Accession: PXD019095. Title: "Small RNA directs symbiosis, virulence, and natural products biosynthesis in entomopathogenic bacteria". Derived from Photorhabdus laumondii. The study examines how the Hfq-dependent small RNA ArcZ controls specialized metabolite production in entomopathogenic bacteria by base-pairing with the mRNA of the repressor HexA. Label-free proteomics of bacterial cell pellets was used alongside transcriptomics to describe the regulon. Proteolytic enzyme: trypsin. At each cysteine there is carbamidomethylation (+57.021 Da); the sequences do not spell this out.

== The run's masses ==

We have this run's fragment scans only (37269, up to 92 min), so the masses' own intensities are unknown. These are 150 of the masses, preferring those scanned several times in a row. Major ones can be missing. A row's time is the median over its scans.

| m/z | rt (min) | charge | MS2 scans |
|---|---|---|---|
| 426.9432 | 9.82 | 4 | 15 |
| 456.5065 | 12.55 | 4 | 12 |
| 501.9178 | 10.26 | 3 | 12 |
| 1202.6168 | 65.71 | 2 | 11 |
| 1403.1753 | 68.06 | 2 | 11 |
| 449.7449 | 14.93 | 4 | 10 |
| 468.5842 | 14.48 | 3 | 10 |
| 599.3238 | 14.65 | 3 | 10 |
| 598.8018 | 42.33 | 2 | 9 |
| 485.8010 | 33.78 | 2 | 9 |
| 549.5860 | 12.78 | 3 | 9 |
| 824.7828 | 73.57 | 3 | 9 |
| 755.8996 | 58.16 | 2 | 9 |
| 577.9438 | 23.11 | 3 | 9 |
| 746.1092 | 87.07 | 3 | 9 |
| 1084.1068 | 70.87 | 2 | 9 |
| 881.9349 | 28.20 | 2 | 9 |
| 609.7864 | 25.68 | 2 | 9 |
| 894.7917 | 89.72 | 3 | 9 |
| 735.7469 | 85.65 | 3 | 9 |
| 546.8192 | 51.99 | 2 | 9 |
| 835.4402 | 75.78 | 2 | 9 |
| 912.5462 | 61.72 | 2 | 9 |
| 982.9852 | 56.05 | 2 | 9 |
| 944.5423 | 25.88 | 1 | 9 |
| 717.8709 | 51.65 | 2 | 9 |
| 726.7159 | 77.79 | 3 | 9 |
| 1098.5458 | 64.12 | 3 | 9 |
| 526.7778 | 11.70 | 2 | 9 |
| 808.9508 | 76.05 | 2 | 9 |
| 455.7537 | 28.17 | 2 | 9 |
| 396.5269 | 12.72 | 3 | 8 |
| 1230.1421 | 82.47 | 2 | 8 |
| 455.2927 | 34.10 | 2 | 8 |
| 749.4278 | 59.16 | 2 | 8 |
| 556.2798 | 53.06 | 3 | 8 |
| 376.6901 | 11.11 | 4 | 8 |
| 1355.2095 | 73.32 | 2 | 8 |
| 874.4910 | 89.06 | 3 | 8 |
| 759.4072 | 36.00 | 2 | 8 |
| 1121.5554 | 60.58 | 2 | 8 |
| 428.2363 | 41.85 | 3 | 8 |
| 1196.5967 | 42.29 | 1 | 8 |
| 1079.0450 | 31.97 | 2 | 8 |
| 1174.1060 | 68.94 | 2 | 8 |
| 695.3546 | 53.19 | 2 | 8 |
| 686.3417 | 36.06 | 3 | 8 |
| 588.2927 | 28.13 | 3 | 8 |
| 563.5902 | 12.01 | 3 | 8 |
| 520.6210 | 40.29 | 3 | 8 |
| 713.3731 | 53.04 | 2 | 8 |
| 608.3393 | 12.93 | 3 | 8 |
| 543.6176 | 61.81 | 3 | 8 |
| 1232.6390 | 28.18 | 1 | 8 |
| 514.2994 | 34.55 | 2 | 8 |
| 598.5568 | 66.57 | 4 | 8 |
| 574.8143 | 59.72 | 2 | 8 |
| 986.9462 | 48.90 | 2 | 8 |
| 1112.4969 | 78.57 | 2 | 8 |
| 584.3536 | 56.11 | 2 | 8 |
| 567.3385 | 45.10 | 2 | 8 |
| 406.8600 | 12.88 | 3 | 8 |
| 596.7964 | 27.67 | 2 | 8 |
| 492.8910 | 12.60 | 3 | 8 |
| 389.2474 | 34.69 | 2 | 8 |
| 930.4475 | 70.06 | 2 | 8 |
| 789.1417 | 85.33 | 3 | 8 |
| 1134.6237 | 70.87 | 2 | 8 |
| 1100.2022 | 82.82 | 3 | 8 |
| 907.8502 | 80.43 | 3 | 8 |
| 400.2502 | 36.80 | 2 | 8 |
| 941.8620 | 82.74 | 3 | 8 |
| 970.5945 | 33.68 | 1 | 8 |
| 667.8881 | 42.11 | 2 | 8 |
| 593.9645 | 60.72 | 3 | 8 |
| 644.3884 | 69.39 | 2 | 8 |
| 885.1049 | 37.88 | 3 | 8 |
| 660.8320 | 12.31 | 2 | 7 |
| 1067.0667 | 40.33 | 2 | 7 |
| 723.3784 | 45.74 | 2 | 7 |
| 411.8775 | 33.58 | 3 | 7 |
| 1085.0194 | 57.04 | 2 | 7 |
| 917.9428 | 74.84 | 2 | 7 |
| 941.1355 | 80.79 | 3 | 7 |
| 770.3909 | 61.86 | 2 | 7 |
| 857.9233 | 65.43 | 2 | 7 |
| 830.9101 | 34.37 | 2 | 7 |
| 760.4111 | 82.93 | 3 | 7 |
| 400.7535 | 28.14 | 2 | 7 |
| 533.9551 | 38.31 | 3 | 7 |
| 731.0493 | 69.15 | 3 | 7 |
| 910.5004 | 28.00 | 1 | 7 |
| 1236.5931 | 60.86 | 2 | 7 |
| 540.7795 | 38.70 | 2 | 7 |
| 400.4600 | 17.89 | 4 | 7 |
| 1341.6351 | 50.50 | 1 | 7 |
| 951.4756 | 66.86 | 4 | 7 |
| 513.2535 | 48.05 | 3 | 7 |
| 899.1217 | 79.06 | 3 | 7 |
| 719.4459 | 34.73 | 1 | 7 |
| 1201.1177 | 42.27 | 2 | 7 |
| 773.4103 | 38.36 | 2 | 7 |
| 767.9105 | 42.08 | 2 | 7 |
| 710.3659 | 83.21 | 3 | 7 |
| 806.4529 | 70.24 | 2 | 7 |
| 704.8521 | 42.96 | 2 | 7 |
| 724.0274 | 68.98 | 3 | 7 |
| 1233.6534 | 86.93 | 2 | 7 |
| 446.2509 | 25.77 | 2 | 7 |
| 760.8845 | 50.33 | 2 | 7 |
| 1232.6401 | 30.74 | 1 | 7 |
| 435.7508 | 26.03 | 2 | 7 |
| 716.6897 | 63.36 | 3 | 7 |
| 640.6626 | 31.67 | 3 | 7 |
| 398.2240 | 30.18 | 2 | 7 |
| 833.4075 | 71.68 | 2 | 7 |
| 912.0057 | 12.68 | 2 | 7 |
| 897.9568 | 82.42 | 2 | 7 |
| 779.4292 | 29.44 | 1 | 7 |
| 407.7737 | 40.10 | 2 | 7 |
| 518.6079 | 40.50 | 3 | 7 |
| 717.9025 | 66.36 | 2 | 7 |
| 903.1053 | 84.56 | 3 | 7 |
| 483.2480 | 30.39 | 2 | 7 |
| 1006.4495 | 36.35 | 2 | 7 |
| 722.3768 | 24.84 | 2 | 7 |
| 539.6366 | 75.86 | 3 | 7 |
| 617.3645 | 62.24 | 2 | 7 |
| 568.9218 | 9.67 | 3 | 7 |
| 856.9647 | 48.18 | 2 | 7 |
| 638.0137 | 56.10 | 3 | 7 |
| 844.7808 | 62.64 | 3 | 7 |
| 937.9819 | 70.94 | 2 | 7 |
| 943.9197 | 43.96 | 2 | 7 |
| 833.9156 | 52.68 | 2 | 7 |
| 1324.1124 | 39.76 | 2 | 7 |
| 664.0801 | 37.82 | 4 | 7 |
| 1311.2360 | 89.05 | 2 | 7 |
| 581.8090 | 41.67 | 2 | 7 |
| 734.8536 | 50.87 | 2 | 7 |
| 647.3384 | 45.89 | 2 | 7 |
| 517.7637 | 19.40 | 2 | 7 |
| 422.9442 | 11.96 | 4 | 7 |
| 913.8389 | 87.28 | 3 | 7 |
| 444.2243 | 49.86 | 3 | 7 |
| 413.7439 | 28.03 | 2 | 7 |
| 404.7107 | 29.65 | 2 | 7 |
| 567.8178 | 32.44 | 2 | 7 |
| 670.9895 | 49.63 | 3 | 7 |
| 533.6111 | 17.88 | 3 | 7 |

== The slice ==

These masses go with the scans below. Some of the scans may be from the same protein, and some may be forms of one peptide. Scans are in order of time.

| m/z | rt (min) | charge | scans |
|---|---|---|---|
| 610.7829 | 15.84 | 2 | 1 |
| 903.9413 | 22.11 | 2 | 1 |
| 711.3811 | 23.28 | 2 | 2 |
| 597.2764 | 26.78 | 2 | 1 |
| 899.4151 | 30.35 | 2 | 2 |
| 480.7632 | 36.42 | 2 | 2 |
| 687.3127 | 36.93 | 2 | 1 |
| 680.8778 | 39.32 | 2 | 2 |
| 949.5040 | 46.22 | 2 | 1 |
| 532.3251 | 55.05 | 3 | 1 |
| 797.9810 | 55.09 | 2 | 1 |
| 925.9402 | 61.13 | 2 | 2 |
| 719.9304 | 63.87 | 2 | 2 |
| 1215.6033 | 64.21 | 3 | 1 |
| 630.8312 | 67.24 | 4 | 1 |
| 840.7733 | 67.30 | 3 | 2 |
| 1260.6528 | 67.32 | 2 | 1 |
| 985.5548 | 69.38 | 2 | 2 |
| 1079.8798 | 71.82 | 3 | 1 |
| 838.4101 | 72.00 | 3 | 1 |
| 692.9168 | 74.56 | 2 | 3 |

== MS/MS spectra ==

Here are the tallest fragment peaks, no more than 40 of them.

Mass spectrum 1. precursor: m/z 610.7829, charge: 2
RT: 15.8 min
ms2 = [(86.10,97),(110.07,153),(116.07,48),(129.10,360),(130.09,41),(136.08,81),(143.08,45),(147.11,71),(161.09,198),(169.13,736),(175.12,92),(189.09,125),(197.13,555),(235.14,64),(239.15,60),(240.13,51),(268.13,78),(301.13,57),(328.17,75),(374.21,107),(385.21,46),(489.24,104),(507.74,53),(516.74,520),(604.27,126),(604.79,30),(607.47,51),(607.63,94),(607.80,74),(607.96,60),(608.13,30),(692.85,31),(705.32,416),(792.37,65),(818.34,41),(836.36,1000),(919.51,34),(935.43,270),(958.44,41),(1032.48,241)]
Peak labels: y1 175.12 | y3 374.21 | y4 489.24 | y5 604.27 | y6 705.32 | y7 836.36 | y8 935.43 | y9 1032.48 | y9^2+ 516.74 | b2 189.09 | b4 385.21 | y7-H2O 818.34 | y9-H2O^2+ 507.74 | b3-H2O 268.13 | a2 161.09 | PV-CO internal 169.13 | PV internal 197.13 | PVM internal 328.17
Peptide matches: {"TSPVMTDDQAR": "secure"}
Protein: Chaperone SurA (surA, Q7N8V5)

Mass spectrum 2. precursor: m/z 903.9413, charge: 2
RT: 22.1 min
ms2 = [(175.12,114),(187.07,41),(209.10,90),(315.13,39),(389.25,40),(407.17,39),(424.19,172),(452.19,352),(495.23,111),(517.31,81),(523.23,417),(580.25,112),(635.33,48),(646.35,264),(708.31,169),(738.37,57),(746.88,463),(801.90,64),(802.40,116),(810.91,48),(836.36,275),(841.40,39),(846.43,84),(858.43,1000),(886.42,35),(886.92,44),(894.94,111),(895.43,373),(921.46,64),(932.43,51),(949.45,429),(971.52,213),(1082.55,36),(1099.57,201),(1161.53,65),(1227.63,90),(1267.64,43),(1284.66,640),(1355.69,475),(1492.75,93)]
Peak labels: y1 175.12 | y3 389.25 | y4 517.31 | y5 646.35 | y7 858.43 | y8 971.52 | y9 1099.57 | y10 1227.63 | y11 1284.66 | y12 1355.69 | y13 1492.75 | y13^2+ 746.88 | y14^2+ 810.91 | y15^2+ 846.43 | b2 187.07 | b3 315.13 | b4 452.19 | b5 523.23 | b6 580.25 | b7 708.31 | b8 836.36 | b9 949.45 | b11 1161.53 | y7-NH3 841.40 | y9-NH3 1082.55 | y11-NH3 1267.64 | y13-NH3^2+ 738.37 | y14-H2O^2+ 801.90 | y14-NH3^2+ 802.40 | b9-NH3 932.43 | a4 424.19 | a5 495.23 | a9 921.46 | parent-H2O^2+ 894.94 | parent-NH3^2+ 895.43 | HA internal 209.10
Peptide matches: {"DAQHAGQQIPDEQTLR": "secure"}
Protein: Chaperone SurA (surA, Q7N8V5)

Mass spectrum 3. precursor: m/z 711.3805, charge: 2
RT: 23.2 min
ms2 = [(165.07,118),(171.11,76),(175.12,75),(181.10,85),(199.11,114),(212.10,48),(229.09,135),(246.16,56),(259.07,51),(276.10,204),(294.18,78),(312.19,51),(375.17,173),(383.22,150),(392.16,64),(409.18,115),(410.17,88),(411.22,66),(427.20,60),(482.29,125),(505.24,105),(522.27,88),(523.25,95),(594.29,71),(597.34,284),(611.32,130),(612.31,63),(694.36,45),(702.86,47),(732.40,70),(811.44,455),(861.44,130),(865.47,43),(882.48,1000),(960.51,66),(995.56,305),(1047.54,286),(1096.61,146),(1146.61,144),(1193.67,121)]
Peak labels: y1 175.12 | y2 246.16 | y4 482.29 | y8 882.48 | y9 995.56 | y10 1096.61 | y11 1193.67 | y11^2+ 597.34 | b3 229.09 | b5 427.20 | y6-H2O 694.36 | b5-H2O 409.18 | b5-NH3 410.17 | b6-H2O 522.27 | b6-NH3 523.25 | b7-NH3 594.29 | parent-NH3^2+ 702.86 | AV internal 171.11 | PT-H2O internal 181.10 | PT internal 199.11 | NP internal 212.10 | PTI-H2O internal 294.18 | PTI internal 312.19 | PTIA internal 383.22
Peptide matches: {"GGNPTIAVTEVHAR": "secure"}
Protein: Chaperone SurA (surA, Q7N8V5)
Likely also present: M(ox)QVSVETTQGLGR (2+, m/z 711.36): b2 276.10 | b3 375.17 | y7 732.40 | y8 861.44 | y9 960.51 | y10 1047.54 | y11 1146.61

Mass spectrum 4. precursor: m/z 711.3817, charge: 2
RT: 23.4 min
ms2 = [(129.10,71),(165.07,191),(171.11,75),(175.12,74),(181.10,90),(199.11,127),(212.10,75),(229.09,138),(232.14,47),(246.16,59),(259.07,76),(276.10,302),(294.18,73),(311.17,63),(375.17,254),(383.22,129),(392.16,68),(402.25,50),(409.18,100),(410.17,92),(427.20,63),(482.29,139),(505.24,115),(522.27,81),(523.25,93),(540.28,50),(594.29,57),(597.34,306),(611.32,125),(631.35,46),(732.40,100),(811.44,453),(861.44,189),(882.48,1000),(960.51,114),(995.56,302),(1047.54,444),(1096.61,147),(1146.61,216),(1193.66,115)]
Same precursor as scan 3 and at about the same time. Recurring here: that scan's y1, y2, y4, y8, y9, y10, y11 and y11^2+.
Peak labels: y1 175.12 | y2 246.16 | y4 482.29 | y8 882.48 | y9 995.56 | y10 1096.61 | y11 1193.66 | y11^2+ 597.34 | b3 229.09 | b5 427.20 | b6 540.28 | b5-H2O 409.18 | b5-NH3 410.17 | b6-H2O 522.27 | b6-NH3 523.25 | b7-NH3 594.29 | AV internal 171.11 | PT-H2O internal 181.10 | PT internal 199.11 | NP internal 212.10
Peptide matches: {"GGNPTIAVTEVHAR": "secure"}
Protein: Chaperone SurA (surA, Q7N8V5)
Likely also present: M(ox)QVSVETTQGLGR (2+, m/z 711.36): y2 232.14 | b2 276.10 | b3 375.17 | y4 402.25 | y6 631.35 | y7 732.40 | y8 861.44 | y9 960.51 | y10 1047.54 | y11 1146.61

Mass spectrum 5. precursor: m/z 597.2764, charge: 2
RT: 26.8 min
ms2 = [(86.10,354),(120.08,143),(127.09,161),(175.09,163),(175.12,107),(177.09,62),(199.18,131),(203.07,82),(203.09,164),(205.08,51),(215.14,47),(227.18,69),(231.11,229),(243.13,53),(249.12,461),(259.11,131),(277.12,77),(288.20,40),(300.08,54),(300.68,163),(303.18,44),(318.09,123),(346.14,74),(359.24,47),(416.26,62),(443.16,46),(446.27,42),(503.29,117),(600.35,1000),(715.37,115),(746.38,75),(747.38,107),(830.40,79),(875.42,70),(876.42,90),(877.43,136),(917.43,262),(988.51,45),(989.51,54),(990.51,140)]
Peak labels: y1 175.12 | y2 288.20 | y3 359.24 | y4 446.27 | y5 503.29 | y6 600.35 | y6^2+ 300.68 | y7 715.37 | y8 830.40 | y9 917.43 | b2 277.12 | b2-H2O 259.11 | b3-H2O 346.14 | a2 249.12 | SD internal 203.07 | SDD-H2O internal 300.08 | SDD internal 318.09 | L/I immonium 86.10 | F immonium 120.08
Peptide matches: {"EFSDDPGSALR": "secure"}
Protein: Chaperone SurA (surA, Q7N8V5)
Likely also present: AMLENTDLGAR (2+, m/z 595.79): b2 203.09 | y3 303.18 | y4 416.26 | y7 746.38 | y8 875.42 | y9 988.51

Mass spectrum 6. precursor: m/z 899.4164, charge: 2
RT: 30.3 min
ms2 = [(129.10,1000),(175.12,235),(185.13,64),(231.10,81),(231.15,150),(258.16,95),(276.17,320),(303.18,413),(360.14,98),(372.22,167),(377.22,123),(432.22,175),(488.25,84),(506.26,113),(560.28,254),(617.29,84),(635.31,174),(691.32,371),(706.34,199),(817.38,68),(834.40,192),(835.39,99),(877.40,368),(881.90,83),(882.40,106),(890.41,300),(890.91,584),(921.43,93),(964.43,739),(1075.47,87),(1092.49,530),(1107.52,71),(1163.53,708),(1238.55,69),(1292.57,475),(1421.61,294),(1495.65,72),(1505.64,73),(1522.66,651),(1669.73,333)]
Peak labels: y1 175.12 | y2 303.18 | y3 432.22 | y4 560.28 | y5 691.32 | y6 877.40 | y7 964.43 | y8 1092.49 | y9 1163.53 | y10 1292.57 | y11 1421.61 | y12 1522.66 | y13 1669.73 | b2 276.17 | b3 377.22 | b4 506.26 | b5 635.31 | b6 706.34 | b7 834.40 | b8 921.43 | b9 1107.52 | b10 1238.55 | b12 1495.65 | y8-NH3 1075.47 | y12-NH3 1505.64 | b2-H2O 258.16 | b4-H2O 488.25 | b5-H2O 617.29 | b7-NH3 817.38 | parent-H2O^2+ 890.41 | parent-NH3^2+ 890.91 | TE internal 231.10 | TEE internal 360.14 | b7 isotope 835.39
Peptide matches: {"KFTEEAQSWMQEQR": "secure"}
Protein: Chaperone SurA (surA, Q7N8V5)

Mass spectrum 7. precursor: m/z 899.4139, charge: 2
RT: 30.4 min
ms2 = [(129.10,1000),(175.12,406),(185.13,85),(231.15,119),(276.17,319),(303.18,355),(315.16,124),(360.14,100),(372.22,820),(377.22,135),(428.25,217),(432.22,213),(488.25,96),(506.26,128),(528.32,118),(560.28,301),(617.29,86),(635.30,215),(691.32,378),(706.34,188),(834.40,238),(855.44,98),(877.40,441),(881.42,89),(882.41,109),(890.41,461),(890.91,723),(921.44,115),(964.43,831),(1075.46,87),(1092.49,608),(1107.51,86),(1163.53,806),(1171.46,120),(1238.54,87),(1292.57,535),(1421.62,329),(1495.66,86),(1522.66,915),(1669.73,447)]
Same precursor as scan 6 and at about the same time. Recurring here: that scan's y6, y7, y8, y9, y10, y11, y12 and y13.
Peak labels: y1 175.12 | y2 303.18 | y3 432.22 | y4 560.28 | y5 691.32 | y6 877.40 | y7 964.43 | y8 1092.49 | y9 1163.53 | y10 1292.57 | y11 1421.62 | y12 1522.66 | y13 1669.73 | b2 276.17 | b3 377.22 | b4 506.26 | b5 635.30 | b6 706.34 | b7 834.40 | b8 921.44 | b9 1107.51 | b10 1238.54 | b12 1495.66 | y8-NH3 1075.46 | b4-H2O 488.25 | b5-H2O 617.29 | parent-H2O^2+ 890.41 | parent-NH3^2+ 890.91 | TEE internal 360.14
Peptide matches: {"KFTEEAQSWMQEQR": "secure"}
Protein: Chaperone SurA (surA, Q7N8V5)

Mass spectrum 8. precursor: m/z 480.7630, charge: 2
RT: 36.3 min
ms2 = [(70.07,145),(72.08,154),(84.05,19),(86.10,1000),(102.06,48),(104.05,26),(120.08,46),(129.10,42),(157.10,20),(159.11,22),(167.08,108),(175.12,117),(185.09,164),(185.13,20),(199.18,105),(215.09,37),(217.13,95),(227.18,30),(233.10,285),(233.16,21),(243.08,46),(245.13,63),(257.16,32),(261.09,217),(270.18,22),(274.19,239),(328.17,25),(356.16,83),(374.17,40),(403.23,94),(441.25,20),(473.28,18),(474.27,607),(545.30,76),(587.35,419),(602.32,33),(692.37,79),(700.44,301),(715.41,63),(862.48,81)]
Peak labels: y1 175.12 | y2 274.19 | y3 403.23 | y4 474.27 | y5 587.35 | y6 700.44 | b2 261.09 | b3 374.17 | y2-NH3 257.16 | b2-H2O 243.08 | b3-H2O 356.16 | a1 102.06 | a2 233.10 | IA internal 185.13 | LI-CO internal 199.18 | ML-CO internal 217.13 | LI internal 227.18 | ML internal 245.13 | V immonium 72.08 | E-H2O immonium 84.05 | L/I immonium 86.10 | M immonium 104.05
Peptide matches: {"EMLIAEVR": "secure"}
Protein: Chaperone SurA (surA, Q7N8V5)
Likely also present: VGLFGGAGVGK (2+, m/z 481.28): b2 157.10 | b3 270.18 | y7 545.30 | b7 602.32 | y8 692.37 | y10 862.48

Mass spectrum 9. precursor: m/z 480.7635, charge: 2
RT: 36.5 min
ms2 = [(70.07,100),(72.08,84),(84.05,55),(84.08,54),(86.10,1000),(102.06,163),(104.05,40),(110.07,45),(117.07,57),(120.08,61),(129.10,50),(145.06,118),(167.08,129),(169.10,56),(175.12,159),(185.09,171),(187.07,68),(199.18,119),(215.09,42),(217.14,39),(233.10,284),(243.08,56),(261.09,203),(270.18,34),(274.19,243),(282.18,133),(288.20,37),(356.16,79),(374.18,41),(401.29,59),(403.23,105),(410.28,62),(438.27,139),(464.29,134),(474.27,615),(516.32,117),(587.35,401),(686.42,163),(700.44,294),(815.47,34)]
The same precursor as scan 8 and at about the same time. Shared peaks include scan 8's b2, b3, y1, y2, y3, y4, y5 and y6.
Peak labels: y1 175.12 | y2 274.19 | y3 403.23 | y4 474.27 | y5 587.35 | y6 700.44 | b2 261.09 | b3 374.18 | b2-H2O 243.08 | b3-H2O 356.16 | a1 102.06 | a2 233.10 | V immonium 72.08 | E-H2O immonium 84.05 | L/I immonium 86.10 | M immonium 104.05
Peptide matches: {"EMLIAEVR": "secure"}
Protein: Chaperone SurA (surA, Q7N8V5)

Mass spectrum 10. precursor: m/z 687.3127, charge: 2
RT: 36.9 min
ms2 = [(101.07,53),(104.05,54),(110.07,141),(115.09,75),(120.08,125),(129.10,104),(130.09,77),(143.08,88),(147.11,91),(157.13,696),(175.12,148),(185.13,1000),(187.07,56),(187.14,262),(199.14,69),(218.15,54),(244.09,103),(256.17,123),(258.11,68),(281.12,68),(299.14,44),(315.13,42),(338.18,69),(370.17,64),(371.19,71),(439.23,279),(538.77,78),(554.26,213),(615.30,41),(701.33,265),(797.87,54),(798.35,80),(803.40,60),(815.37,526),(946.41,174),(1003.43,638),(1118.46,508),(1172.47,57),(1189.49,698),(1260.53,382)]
Peak labels: y1 175.12 | y2 338.18 | y3 439.23 | y4 554.26 | y5 701.33 | y6 815.37 | y7 946.41 | y8 1003.43 | y9 1118.46 | y10 1189.49 | y11 1260.53 | b2 185.13 | b3 256.17 | b4 371.19 | y6-NH3 798.35 | y10-NH3 1172.47 | a2 157.13 | AA-CO internal 115.09 | AA internal 143.08 | AD internal 187.07 | ADG internal 244.09 | AAD internal 258.11 | AADG internal 315.13 | M immonium 104.05 | F immonium 120.08
Peptide matches: {"IAADGMNFDTYR": "secure"}
Protein: Chaperone SurA (surA, Q7N8V5)

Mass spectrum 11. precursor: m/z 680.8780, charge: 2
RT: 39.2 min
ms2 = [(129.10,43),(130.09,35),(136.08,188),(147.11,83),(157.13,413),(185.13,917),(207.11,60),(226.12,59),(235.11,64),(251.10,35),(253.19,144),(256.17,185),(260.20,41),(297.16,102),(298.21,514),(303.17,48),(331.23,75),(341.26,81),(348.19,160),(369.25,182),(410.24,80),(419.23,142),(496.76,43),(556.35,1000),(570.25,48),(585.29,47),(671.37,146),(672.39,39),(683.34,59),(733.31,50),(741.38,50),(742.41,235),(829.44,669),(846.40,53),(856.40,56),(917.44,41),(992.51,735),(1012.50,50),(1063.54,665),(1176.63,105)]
Peak labels: y1 147.11 | y2 260.20 | y3 331.23 | y5 556.35 | y6 671.37 | y7 742.41 | y8 829.44 | y9 992.51 | y9^2+ 496.76 | y10 1063.54 | y11 1176.63 | b2 185.13 | b3 298.21 | b4 369.25 | y1-H2O 129.10 | y1-NH3 130.09 | a2 157.13 | a4 341.26 | AY-CO internal 207.11 | PQ internal 226.12 | AY internal 235.11 | YS internal 251.10 | AIA internal 256.17 | PQA internal 297.16 | IAY internal 348.19 | PQAL internal 410.24 | AIAY internal 419.23 | Y immonium 136.08 | y6 isotope 672.39
Peptide matches: {"LAIAYSADPQALK": "secure"}
Protein: Chaperone SurA (surA, Q7N8V5)

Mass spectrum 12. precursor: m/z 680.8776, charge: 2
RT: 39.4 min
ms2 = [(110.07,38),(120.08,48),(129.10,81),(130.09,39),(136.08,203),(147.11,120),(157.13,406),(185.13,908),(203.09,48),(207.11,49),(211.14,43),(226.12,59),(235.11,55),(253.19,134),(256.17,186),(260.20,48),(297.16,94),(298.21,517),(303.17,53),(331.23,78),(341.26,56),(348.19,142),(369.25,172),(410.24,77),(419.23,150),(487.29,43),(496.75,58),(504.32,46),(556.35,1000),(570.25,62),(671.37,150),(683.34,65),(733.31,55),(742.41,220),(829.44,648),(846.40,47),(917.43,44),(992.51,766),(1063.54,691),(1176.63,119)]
The same precursor as scan 11 and at about the same time. Recurring here: scan 11's y5, y6, y7, y8, y9, y9^2+, y10 and y11.
Peak labels: y1 147.11 | y2 260.20 | y3 331.23 | y5 556.35 | y6 671.37 | y7 742.41 | y8 829.44 | y9 992.51 | y9^2+ 496.75 | y10 1063.54 | y11 1176.63 | b2 185.13 | b3 298.21 | b4 369.25 | y1-H2O 129.10 | y1-NH3 130.09 | a2 157.13 | a4 341.26 | AY-CO internal 207.11 | PQ internal 226.12 | AY internal 235.11 | AIA internal 256.17 | PQA internal 297.16 | IAY internal 348.19 | PQAL internal 410.24 | AIAY internal 419.23 | Y immonium 136.08
Peptide matches: {"LAIAYSADPQALK": "secure"}
Protein: Chaperone SurA (surA, Q7N8V5)

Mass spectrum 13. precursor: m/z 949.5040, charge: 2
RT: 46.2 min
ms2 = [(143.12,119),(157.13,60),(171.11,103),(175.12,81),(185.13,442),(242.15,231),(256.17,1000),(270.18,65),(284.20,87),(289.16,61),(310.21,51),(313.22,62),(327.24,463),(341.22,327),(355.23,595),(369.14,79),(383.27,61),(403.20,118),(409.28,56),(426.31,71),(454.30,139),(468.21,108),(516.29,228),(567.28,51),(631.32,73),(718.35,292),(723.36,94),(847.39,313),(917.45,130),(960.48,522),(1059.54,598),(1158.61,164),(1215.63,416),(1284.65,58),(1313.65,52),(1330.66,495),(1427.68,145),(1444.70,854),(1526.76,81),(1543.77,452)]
Peak labels: y1 175.12 | y2 289.16 | y3 403.20 | y4 516.29 | y5 631.32 | y6 718.35 | y7 847.39 | y8 960.48 | y9 1059.54 | y10 1158.61 | y11 1215.63 | y12 1330.66 | y13 1444.70 | y14 1543.77 | b2 185.13 | b3 256.17 | b4 355.23 | b5 454.30 | y12-NH3 1313.65 | y13-NH3 1427.68 | y14-NH3 1526.76 | b8-NH3 723.36 | a2 157.13 | a4 327.24 | a5 426.31 | AV-CO internal 143.12 | AV internal 171.11 | AAV internal 242.15 | AVV internal 270.18 | AAVV internal 341.22
Peptide matches: {"IAAVVNN(deam)GVVLESDINNR": "secure"}
Protein: Chaperone SurA (surA, Q7N8V5)

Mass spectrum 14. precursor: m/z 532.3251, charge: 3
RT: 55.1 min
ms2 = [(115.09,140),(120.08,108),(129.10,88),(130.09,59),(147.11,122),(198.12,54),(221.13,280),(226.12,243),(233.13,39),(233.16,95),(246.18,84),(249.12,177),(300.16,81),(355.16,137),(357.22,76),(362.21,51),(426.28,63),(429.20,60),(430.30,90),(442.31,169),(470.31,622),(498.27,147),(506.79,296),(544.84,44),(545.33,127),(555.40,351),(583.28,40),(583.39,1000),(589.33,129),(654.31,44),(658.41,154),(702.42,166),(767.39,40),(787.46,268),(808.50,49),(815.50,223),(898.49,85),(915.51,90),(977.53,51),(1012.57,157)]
Peak labels: y1 147.11 | y2 246.18 | y4 430.30 | y5 545.33 | y6 658.41 | y7 787.46 | y8 915.51 | y9 1012.57 | y9^2+ 506.79 | b3 357.22 | b4 470.31 | b5 583.39 | b7 808.50 | y1-H2O 129.10 | y1-NH3 130.09 | y8-NH3 898.49 | y9-NH3^2+ 498.27 | b2-NH3^2+ 120.08 | a4 442.31 | a5 555.40 | PQ-CO internal 198.12 | PQ internal 226.12 | IDA internal 300.16 | PQE internal 355.16 | EIDA internal 429.20 | PQEIDA internal 654.31
Peptide matches: {"RVTILPQEIDALVK": "secure"}
Protein: Chaperone SurA (surA, Q7N8V5)
Likely also present: TFLLTEALR (2+, m/z 532.31): b2 249.12 | b3 362.21 | y5 589.33 | y6 702.42 | y7 815.50

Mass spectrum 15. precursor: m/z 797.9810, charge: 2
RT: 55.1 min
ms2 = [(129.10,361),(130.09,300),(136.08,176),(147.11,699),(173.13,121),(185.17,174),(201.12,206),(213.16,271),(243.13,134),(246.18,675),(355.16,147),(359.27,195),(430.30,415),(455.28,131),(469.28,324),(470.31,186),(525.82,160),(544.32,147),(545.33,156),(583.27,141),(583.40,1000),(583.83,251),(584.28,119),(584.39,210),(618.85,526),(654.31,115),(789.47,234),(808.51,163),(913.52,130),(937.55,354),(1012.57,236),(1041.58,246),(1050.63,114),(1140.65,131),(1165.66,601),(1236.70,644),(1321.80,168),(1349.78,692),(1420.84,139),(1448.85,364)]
The same neutral mass as scan 14, in a different charge state and at about the same time. The peaks in common include scan 14's b4, b7, y1, y2, y4, y5 and y9.
Peak labels: y1 147.11 | y2 246.18 | y3 359.27 | y4 430.30 | y5 545.33 | y9 1012.57 | b4 470.31 | b7 808.51 | b8 937.55 | b8^2+ 469.28 | b9 1050.63 | b9^2+ 525.82 | b10 1165.66 | b11 1236.70 | b11^2+ 618.85 | b12 1349.78 | b13 1448.85 | y1-H2O 129.10 | y1-NH3 130.09 | y13-H2O 1420.84 | a12 1321.80 | parent-NH3^2+ 789.47 | VT-CO internal 173.13 | LV-CO internal 185.17 | VT internal 201.12 | LV internal 213.16 | EI internal 243.13 | PQE internal 355.16 | PQEID internal 583.27 | PQEIDA internal 654.31
Peptide matches: {"RVTILPQEIDALVK": "secure"}
Protein: Chaperone SurA (surA, Q7N8V5)

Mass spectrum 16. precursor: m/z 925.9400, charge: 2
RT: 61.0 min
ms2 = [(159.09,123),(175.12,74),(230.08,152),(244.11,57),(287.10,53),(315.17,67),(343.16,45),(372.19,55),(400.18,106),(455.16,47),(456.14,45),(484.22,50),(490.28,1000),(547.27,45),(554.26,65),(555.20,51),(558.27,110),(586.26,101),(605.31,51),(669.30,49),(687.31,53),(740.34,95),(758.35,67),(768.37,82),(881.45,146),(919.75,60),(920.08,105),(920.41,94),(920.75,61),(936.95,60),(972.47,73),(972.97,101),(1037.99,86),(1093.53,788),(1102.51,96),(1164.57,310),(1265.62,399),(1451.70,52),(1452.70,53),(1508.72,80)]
Peak labels: y1 175.12 | y4 490.28 | y5 605.31 | y6 768.37 | y7 881.45 | y9 1093.53 | y9^2+ 547.27 | y10 1164.57 | y11 1265.62 | y12 1451.70 | y13 1508.72 | b3 230.08 | b4 343.16 | b5 400.18 | b6 586.26 | b7 687.31 | b8 758.35 | b7-H2O 669.30 | b8-H2O 740.34 | a4 315.17 | a5 372.19 | a6 558.27 | GW internal 244.11 | W immonium 159.09 | y12 isotope 1452.70
Peptide matches: {"GGDLGWTAPDIYDPAFR": "secure"}
Protein: Chaperone SurA (surA, Q7N8V5)

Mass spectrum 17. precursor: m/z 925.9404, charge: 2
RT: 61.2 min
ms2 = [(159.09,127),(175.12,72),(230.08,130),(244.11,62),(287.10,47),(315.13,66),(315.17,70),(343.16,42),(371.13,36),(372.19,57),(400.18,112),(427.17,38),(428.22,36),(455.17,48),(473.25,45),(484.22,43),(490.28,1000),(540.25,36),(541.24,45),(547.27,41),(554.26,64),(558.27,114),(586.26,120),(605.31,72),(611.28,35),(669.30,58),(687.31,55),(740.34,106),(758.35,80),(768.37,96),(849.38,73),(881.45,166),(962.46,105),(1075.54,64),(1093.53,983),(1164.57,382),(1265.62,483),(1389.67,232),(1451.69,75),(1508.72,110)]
Same precursor as scan 16 and at about the same time. The peaks in common include scan 16's y6, y7, y9, y9^2+, y10, y11, y12 and y13.
Peak labels: y1 175.12 | y4 490.28 | y5 605.31 | y6 768.37 | y7 881.45 | y9 1093.53 | y9^2+ 547.27 | y10 1164.57 | y11 1265.62 | y12 1451.69 | y13 1508.72 | b3 230.08 | b4 343.16 | b5 400.18 | b6 586.26 | b7 687.31 | b8 758.35 | y4-NH3 473.25 | b7-H2O 669.30 | b8-H2O 740.34 | a4 315.17 | a5 372.19 | a6 558.27 | GW internal 244.11 | W immonium 159.09
Peptide matches: {"GGDLGWTAPDIYDPAFR": "secure"}
Protein: Chaperone SurA (surA, Q7N8V5)

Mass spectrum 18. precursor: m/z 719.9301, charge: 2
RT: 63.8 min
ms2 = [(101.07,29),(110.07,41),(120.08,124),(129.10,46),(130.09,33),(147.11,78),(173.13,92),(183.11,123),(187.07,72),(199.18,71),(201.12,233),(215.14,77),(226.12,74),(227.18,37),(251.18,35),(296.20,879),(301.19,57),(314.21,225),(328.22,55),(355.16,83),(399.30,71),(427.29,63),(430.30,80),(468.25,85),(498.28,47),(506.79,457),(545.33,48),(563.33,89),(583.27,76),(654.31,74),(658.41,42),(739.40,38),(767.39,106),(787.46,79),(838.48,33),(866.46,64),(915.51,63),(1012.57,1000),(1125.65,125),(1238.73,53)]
Compared with scan 15, this peptide measures about 156.10 Da lighter. Shared peaks include that scan's y1, y4, y5 and y9. Shifted by that mass: that scan's b4 to 314.21 (b3 here).
Peak labels: y1 147.11 | y4 430.30 | y5 545.33 | y6 658.41 | y7 787.46 | y8 915.51 | y9 1012.57 | y9^2+ 506.79 | y10 1125.65 | y10^2+ 563.33 | y11 1238.73 | b2 201.12 | b3 314.21 | b4 427.29 | y1-H2O 129.10 | y1-NH3 130.09 | y9-NH3^2+ 498.28 | b2-H2O 183.11 | b3-H2O 296.20 | a2 173.13 | a4 399.30 | DA internal 187.07 | IL-CO internal 199.18 | TI internal 215.14 | PQ internal 226.12 | IL internal 227.18 | TIL internal 328.22 | PQE internal 355.16 | LPQE internal 468.25 | PQEID internal 583.27 | PQEIDA internal 654.31 | Q immonium 101.07
Peptide matches: {"VTILPQEIDALVK": "secure"}
Protein: Chaperone SurA (surA, Q7N8V5)

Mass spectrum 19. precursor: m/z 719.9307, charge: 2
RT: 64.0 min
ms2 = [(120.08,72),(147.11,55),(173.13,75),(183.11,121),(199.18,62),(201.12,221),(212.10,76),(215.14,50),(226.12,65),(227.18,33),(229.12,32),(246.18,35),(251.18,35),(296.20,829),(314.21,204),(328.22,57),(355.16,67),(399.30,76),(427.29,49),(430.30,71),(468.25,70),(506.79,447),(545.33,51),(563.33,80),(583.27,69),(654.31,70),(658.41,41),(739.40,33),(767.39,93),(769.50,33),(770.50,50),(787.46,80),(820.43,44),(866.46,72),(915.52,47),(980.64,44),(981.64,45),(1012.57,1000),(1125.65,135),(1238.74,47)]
Same precursor as scan 18 and at about the same time. Shared peaks include scan 18's y6, y7, y8, y9, y9^2+, y10, y10^2+ and y11.
Peak labels: y1 147.11 | y2 246.18 | y4 430.30 | y5 545.33 | y6 658.41 | y7 787.46 | y8 915.52 | y9 1012.57 | y9^2+ 506.79 | y10 1125.65 | y10^2+ 563.33 | y11 1238.74 | b2 201.12 | b3 314.21 | b4 427.29 | b2-H2O 183.11 | b3-H2O 296.20 | a2 173.13 | a4 399.30 | IL-CO internal 199.18 | TI internal 215.14 | PQ internal 226.12 | IL internal 227.18 | ID internal 229.12 | TIL internal 328.22 | PQE internal 355.16 | LPQE internal 468.25 | PQEID internal 583.27 | PQEIDA internal 654.31
Peptide matches: {"VTILPQEIDALVK": "secure"}
Protein: Chaperone SurA (surA, Q7N8V5)

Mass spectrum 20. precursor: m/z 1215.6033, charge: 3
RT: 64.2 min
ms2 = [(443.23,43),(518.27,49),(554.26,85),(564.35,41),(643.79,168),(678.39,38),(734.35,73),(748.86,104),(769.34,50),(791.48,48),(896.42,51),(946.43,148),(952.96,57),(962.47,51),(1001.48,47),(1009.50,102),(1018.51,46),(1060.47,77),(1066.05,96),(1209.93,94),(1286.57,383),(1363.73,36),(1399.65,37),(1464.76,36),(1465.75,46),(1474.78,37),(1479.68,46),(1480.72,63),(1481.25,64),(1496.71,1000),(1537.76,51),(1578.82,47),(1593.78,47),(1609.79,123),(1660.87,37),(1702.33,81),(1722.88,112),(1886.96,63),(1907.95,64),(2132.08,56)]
Peak labels: y6 734.35 | y8 946.43 | y9 1060.47 | y11 1286.57 | y11^2+ 643.79 | y12 1399.65 | y13 1496.71 | y13^2+ 748.86 | y14 1609.79 | y15 1722.88 | y27^2+ 1537.76 | y30^2+ 1702.33 | b4 443.23 | b18^2+ 1018.51 | y13-NH3 1479.68 | b5-NH3 554.26 | b7-NH3 769.34 | b16-H2O^2+ 896.42 | b17-H2O^2+ 952.96 | b18-H2O^2+ 1009.50 | b19-NH3 2132.08 | b19-H2O^2+ 1066.05 | parent-NH3^3+ 1209.93
Peptide matches: {"QISNQNTNDTELNISHILIPLPENPDQAQMEK": "probable"}
Protein: Chaperone SurA (surA, Q7N8V5)

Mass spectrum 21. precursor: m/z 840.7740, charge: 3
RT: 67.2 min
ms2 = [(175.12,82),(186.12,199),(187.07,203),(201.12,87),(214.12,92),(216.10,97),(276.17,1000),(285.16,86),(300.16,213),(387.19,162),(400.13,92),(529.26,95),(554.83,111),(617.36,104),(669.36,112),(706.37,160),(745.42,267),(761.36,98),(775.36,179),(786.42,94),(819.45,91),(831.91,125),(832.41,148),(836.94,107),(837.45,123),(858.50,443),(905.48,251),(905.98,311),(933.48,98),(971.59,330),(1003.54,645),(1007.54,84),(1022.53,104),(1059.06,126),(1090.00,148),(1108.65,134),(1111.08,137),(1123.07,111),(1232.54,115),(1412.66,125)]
Peak labels: y1 175.12 | y2 276.17 | y5 617.36 | y6 745.42 | y7 858.50 | y8 971.59 | y9 1108.65 | y9^2+ 554.83 | y14^2+ 836.94 | y15^2+ 905.48 | y17^2+ 1003.54 | y19^2+ 1111.08 | b2 187.07 | b3 300.16 | b4 387.19 | b13 1412.66 | b14^2+ 775.36 | b15^2+ 831.91 | b20^2+ 1123.07 | y18-NH3^2+ 1059.06 | IS internal 201.12 | SQ internal 216.10 | b15^2+ isotope 832.41 | y14^2+ isotope 837.45 | y15^2+ isotope 905.98
Peptide matches: {"GEISQPVHSSFGWHLIQLLDTR": "secure"}
Protein: Chaperone SurA (surA, Q7N8V5)

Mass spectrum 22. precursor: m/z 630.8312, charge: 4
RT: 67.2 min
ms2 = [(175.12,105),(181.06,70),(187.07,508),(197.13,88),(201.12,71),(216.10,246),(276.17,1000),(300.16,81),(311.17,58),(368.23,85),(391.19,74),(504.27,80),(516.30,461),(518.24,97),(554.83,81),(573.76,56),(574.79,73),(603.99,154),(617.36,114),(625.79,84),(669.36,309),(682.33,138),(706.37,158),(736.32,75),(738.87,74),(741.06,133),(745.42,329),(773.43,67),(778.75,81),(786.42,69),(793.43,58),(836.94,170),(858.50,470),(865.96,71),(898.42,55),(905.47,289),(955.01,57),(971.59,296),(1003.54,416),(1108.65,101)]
The same neutral mass as scan 21, at another charge and at about the same time. The peaks in common include that scan's y6, y7, y8, y9, y9^2+, y14^2+, y15^2+ and y17^2+.
Peak labels: y1 175.12 | y2 276.17 | y3 391.19 | y5 617.36 | y6 745.42 | y7 858.50 | y8 971.59 | y9 1108.65 | y9^2+ 554.83 | y13^2+ 793.43 | y14^2+ 836.94 | y15^2+ 905.47 | y15^3+ 603.99 | y16^2+ 955.01 | y17^2+ 1003.54 | y17^3+ 669.36 | y19^3+ 741.06 | y20^3+ 778.75 | b2 187.07 | b3 300.16 | PV internal 197.13 | IS internal 201.12 | SQ internal 216.10
Peptide matches: {"GEISQPVHSSFGWHLIQLLDTR": "secure"}
Protein: Chaperone SurA (surA, Q7N8V5)

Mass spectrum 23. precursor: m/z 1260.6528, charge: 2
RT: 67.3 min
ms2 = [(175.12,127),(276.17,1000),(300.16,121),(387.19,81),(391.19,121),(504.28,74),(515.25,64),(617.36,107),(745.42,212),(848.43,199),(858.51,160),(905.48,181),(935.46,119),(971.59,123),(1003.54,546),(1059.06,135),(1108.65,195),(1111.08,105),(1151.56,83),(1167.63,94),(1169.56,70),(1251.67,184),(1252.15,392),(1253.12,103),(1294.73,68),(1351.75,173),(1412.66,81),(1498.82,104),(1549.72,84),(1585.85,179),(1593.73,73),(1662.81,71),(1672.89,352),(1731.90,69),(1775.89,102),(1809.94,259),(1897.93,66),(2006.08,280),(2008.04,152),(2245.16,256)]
The same neutral mass as scan 22, in a different charge state and at about the same time. Shared peaks include that scan's y3, y5, y6, y7, y8, y9, y15^2+ and y17^2+.
Peak labels: y1 175.12 | y2 276.17 | y3 391.19 | y4 504.28 | y5 617.36 | y6 745.42 | y7 858.51 | y8 971.59 | y9 1108.65 | y10 1294.73 | y11 1351.75 | y12 1498.82 | y13 1585.85 | y14 1672.89 | y15 1809.94 | y15^2+ 905.48 | y17 2006.08 | y17^2+ 1003.54 | y19^2+ 1111.08 | y20^2+ 1167.63 | b3 300.16 | b4 387.19 | b5 515.25 | b8 848.43 | b9 935.46 | b11 1169.56 | b13 1412.66 | b14 1549.72 | b15 1662.81 | b16 1775.89 | b20 2245.16 | y18-NH3^2+ 1059.06 | parent-NH3^2+ 1252.15
Peptide matches: {"GEISQPVHSSFGWHLIQLLDTR": "secure"}
Protein: Chaperone SurA (surA, Q7N8V5)

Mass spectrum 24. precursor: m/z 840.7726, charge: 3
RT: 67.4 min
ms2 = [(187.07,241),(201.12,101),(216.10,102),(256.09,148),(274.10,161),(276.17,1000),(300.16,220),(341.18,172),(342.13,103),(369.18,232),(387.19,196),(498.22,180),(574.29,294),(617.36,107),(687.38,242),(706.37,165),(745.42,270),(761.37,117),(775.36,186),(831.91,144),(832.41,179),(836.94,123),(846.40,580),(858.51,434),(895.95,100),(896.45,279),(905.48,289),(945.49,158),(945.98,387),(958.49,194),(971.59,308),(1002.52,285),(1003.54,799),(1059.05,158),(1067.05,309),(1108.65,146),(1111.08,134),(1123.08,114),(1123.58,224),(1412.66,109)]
The same neutral mass as scan 22, at another charge and at about the same time. Recurring here: scan 22's y5, y6, y7, y8, y9, y14^2+, y15^2+ and y17^2+.
Peak labels: y2 276.17 | y5 617.36 | y6 745.42 | y7 858.51 | y8 971.59 | y9 1108.65 | y14^2+ 836.94 | y15^2+ 905.48 | y17^2+ 1003.54 | y19^2+ 1111.08 | b2 187.07 | b3 300.16 | b4 387.19 | b13 1412.66 | b14^2+ 775.36 | b15^2+ 831.91 | b20^2+ 1123.08 | y18-NH3^2+ 1059.05 | b4-H2O 369.18 | b5-NH3 498.22 | IS internal 201.12 | SQ internal 216.10 | b15^2+ isotope 832.41 | b20^2+ isotope 1123.58
Peptide matches: {"GEISQPVHSSFGWHLIQLLDTR": "secure"}
Protein: Chaperone SurA (surA, Q7N8V5)

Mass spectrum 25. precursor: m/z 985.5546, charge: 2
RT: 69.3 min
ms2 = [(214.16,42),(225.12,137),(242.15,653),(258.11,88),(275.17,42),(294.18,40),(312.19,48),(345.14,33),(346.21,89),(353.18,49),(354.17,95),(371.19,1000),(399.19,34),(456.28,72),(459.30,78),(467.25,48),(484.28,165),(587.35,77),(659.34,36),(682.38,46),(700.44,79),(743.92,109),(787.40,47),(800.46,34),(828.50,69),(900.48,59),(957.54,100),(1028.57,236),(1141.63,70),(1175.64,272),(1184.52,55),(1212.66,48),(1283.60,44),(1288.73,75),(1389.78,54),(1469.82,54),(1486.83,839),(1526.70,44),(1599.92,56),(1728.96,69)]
Peak labels: y2 275.17 | y3 346.21 | y5 587.35 | y6 700.44 | y7 828.50 | y8 957.54 | y9 1028.57 | y10 1175.64 | y11 1288.73 | y12 1389.78 | y13 1486.83 | y13^2+ 743.92 | y14 1599.92 | y14^2+ 800.46 | y15 1728.96 | b2 242.15 | b3 371.19 | b4 484.28 | b6 682.38 | b2-NH3 225.12 | b3-H2O 353.18 | b3-NH3 354.17 | b4-NH3 467.25 | a2 214.16 | a4 456.28 | QE internal 258.11 | LPT-H2O internal 294.18 | LPT internal 312.19 | PTLFAE internal 659.34
Peptide matches: {"LQELPTLFAEQLQLAQK": "secure"}
Protein: Chaperone SurA (surA, Q7N8V5)

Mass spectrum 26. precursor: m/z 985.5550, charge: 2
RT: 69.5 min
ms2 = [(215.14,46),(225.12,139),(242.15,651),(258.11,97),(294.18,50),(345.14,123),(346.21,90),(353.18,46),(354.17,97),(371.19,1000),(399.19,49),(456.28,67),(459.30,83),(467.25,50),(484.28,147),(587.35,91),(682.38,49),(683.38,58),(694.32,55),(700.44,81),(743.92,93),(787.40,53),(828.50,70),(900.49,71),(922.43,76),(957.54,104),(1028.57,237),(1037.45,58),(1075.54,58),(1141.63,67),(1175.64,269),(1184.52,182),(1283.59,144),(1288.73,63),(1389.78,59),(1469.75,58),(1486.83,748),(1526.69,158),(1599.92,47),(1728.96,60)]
The same precursor as scan 25 and at about the same time. The peaks in common include that scan's y9, y10, y11, y12, y13, y13^2+, y14 and y15.
Peak labels: y3 346.21 | y5 587.35 | y6 700.44 | y7 828.50 | y8 957.54 | y9 1028.57 | y10 1175.64 | y11 1288.73 | y12 1389.78 | y13 1486.83 | y13^2+ 743.92 | y14 1599.92 | y15 1728.96 | b2 242.15 | b3 371.19 | b4 484.28 | b6 682.38 | b2-NH3 225.12 | b3-H2O 353.18 | b3-NH3 354.17 | b4-NH3 467.25 | a4 456.28 | TL internal 215.14 | QE internal 258.11
Peptide matches: {"LQELPTLFAEQLQLAQK": "secure"}
Protein: Chaperone SurA (surA, Q7N8V5)

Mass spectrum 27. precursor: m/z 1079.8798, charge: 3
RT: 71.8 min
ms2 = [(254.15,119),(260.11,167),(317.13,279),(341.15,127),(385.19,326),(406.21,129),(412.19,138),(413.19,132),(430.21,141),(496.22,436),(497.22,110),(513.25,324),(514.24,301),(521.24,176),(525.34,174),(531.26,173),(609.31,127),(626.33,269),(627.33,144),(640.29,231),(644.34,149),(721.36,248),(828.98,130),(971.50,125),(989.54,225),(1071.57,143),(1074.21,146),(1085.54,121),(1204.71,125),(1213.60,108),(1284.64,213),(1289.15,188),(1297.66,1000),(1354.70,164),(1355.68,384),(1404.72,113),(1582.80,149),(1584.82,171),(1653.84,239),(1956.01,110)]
Peak labels: y3 406.21 | y4 521.24 | y6 721.36 | y8 971.50 | y9 1085.54 | y10 1213.60 | y11 1284.64 | y12 1355.68 | y14 1582.80 | y15 1653.84 | y24^2+ 1297.66 | y26^2+ 1404.72 | b2 260.11 | b3 317.13 | b4 430.21 | b5 531.26 | b6 644.34 | y24-NH3^2+ 1289.15 | b4-NH3 413.19 | b5-H2O 513.25 | b5-NH3 514.24 | b6-H2O 626.33 | parent-NH3^3+ 1074.21 | PDQ internal 341.15 | PDQA internal 412.19 | PDQALD internal 640.29 | b6-H2O isotope 627.33
Peptide matches: {"QMGITIPDQALDSTIANIAAQNHITVDQMK": "secure"}
Protein: Chaperone SurA (surA, Q7N8V5)

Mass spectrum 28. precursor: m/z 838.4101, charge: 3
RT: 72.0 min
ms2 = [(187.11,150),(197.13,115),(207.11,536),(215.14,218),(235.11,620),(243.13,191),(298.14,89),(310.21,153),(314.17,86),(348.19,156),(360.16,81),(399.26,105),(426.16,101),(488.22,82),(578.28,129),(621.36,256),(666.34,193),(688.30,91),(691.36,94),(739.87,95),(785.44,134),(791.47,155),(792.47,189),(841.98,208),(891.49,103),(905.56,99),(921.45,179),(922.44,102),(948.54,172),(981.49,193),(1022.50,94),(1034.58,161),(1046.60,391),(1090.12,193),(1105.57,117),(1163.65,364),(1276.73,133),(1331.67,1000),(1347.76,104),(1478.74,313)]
Peak labels: y4 578.28 | y5 691.36 | y7 921.45 | y9 1105.57 | y11 1331.67 | y11^2+ 666.34 | y12 1478.74 | y12^2+ 739.87 | b2 235.11 | b3 348.19 | a2 207.11 | IT-H2O internal 197.13 | IT internal 215.14 | IE internal 243.13 | PEA internal 298.14 | IEA internal 314.17 | DML internal 360.16
Peptide matches: {"AYIEAGADMLFPEAITELHMYK": "probable"}
Protein: 2-methylisocitrate lyase (prpB, A0A6L9JPB6)

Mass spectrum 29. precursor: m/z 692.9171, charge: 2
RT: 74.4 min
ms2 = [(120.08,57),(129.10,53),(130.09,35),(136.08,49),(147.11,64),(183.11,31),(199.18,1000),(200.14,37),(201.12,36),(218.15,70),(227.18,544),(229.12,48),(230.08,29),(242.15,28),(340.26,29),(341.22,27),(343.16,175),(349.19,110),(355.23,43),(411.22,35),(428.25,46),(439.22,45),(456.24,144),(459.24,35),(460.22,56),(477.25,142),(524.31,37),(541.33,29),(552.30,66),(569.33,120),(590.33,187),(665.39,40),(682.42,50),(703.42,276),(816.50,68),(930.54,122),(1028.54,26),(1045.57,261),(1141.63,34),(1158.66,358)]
Peak labels: y1 147.11 | y2 218.15 | y3 349.19 | y4 477.25 | y5 590.33 | y6 703.42 | y7 816.50 | y8 930.54 | y9 1045.57 | y10 1158.66 | b2 227.18 | b3 340.26 | b5 569.33 | b6 682.42 | y1-H2O 129.10 | y1-NH3 130.09 | y2-H2O 200.14 | y2-NH3 201.12 | y4-H2O 459.24 | y4-NH3 460.22 | y9-NH3 1028.54 | y10-NH3 1141.63 | b5-NH3 552.30 | b6-NH3 665.39 | a2 199.18 | a5 541.33 | ID internal 229.12 | DN internal 230.08 | LQ internal 242.15 | NIL internal 341.22 | IDN internal 343.16 | LLQ internal 355.23 | IIDN internal 456.24
Peptide matches: {"LIIDNILLQMAK": "secure"}
Protein: Chaperone SurA (surA, Q7N8V5)

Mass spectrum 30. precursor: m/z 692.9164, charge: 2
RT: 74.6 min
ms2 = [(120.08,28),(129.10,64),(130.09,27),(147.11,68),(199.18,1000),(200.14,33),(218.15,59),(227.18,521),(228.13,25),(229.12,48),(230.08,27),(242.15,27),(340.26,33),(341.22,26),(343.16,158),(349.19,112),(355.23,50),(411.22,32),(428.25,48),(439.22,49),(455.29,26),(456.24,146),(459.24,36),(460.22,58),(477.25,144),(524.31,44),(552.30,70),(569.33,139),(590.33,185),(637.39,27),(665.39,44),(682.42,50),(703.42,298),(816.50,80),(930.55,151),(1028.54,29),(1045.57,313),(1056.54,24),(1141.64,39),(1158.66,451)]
Same precursor as scan 29 and at about the same time. Recurring here: that scan's y3, y4, y5, y6, y7, y8, y9 and y10.
Peak labels: y1 147.11 | y2 218.15 | y3 349.19 | y4 477.25 | y5 590.33 | y6 703.42 | y7 816.50 | y8 930.55 | y9 1045.57 | y10 1158.66 | b2 227.18 | b3 340.26 | b4 455.29 | b5 569.33 | b6 682.42 | y1-H2O 129.10 | y1-NH3 130.09 | y2-H2O 200.14 | y4-H2O 459.24 | y4-NH3 460.22 | y9-NH3 1028.54 | y10-NH3 1141.64 | b5-NH3 552.30 | b6-NH3 665.39 | a2 199.18 | NI internal 228.13 | ID internal 229.12 | DN internal 230.08 | LQ internal 242.15 | NIL internal 341.22 | IDN internal 343.16 | LLQ internal 355.23 | IIDN internal 456.24
Peptide matches: {"LIIDNILLQMAK": "secure"}
Protein: Chaperone SurA (surA, Q7N8V5)

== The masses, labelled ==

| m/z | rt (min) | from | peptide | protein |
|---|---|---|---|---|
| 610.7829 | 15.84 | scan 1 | TSPVMTDDQAR | surA |
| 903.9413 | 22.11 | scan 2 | DAQHAGQQIPDEQTLR | surA |
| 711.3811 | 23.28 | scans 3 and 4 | GGNPTIAVTEVHAR | surA |
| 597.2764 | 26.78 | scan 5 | EFSDDPGSALR | surA |
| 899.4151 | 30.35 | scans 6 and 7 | KFTEEAQSWMQEQR | surA |
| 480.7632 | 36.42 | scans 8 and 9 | EMLIAEVR | surA |
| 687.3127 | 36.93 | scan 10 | IAADGMNFDTYR | surA |
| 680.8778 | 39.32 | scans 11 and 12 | LAIAYSADPQALK | surA |
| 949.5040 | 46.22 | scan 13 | IAAVVNN(deam)GVVLESDINNR | surA |
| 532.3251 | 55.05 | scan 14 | RVTILPQEIDALVK | surA |
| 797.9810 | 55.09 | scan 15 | RVTILPQEIDALVK | surA |
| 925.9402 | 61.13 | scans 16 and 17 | GGDLGWTAPDIYDPAFR | surA |
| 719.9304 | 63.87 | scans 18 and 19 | VTILPQEIDALVK | surA |
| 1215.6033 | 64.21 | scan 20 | QISNQNTNDTELNISHILIPLPENPDQAQMEK | surA |
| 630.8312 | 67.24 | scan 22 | GEISQPVHSSFGWHLIQLLDTR | surA |
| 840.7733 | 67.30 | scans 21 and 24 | GEISQPVHSSFGWHLIQLLDTR | surA |
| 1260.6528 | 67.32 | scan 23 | GEISQPVHSSFGWHLIQLLDTR | surA |
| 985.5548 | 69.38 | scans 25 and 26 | LQELPTLFAEQLQLAQK | surA |
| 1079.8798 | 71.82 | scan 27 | QMGITIPDQALDSTIANIAAQNHITVDQMK | surA |
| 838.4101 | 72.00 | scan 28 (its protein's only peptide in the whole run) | AYIEAGADMLFPEAITELHMYK | prpB (rests on one peptide) |
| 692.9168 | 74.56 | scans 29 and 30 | LIIDNILLQMAK | surA |

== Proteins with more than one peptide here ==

- Scans 1, 2, 3, 4, 5, 6, 7, 8, 9, 10, 11, 12, 13, 14, 15, 16, 17, 18, 19, 20, 21, 22, 23, 24, 25, 26, 27, 29 and 30: 17 peptides of Chaperone SurA (surA, Q7N8V5). These scans cover residues 28-45, 52-67, 74-115, 118-129, 135-142, 149-194, 215-227, 236-252, 275-288, 294-304, 327-354, 363-384 and 405-418 of its 433 residues.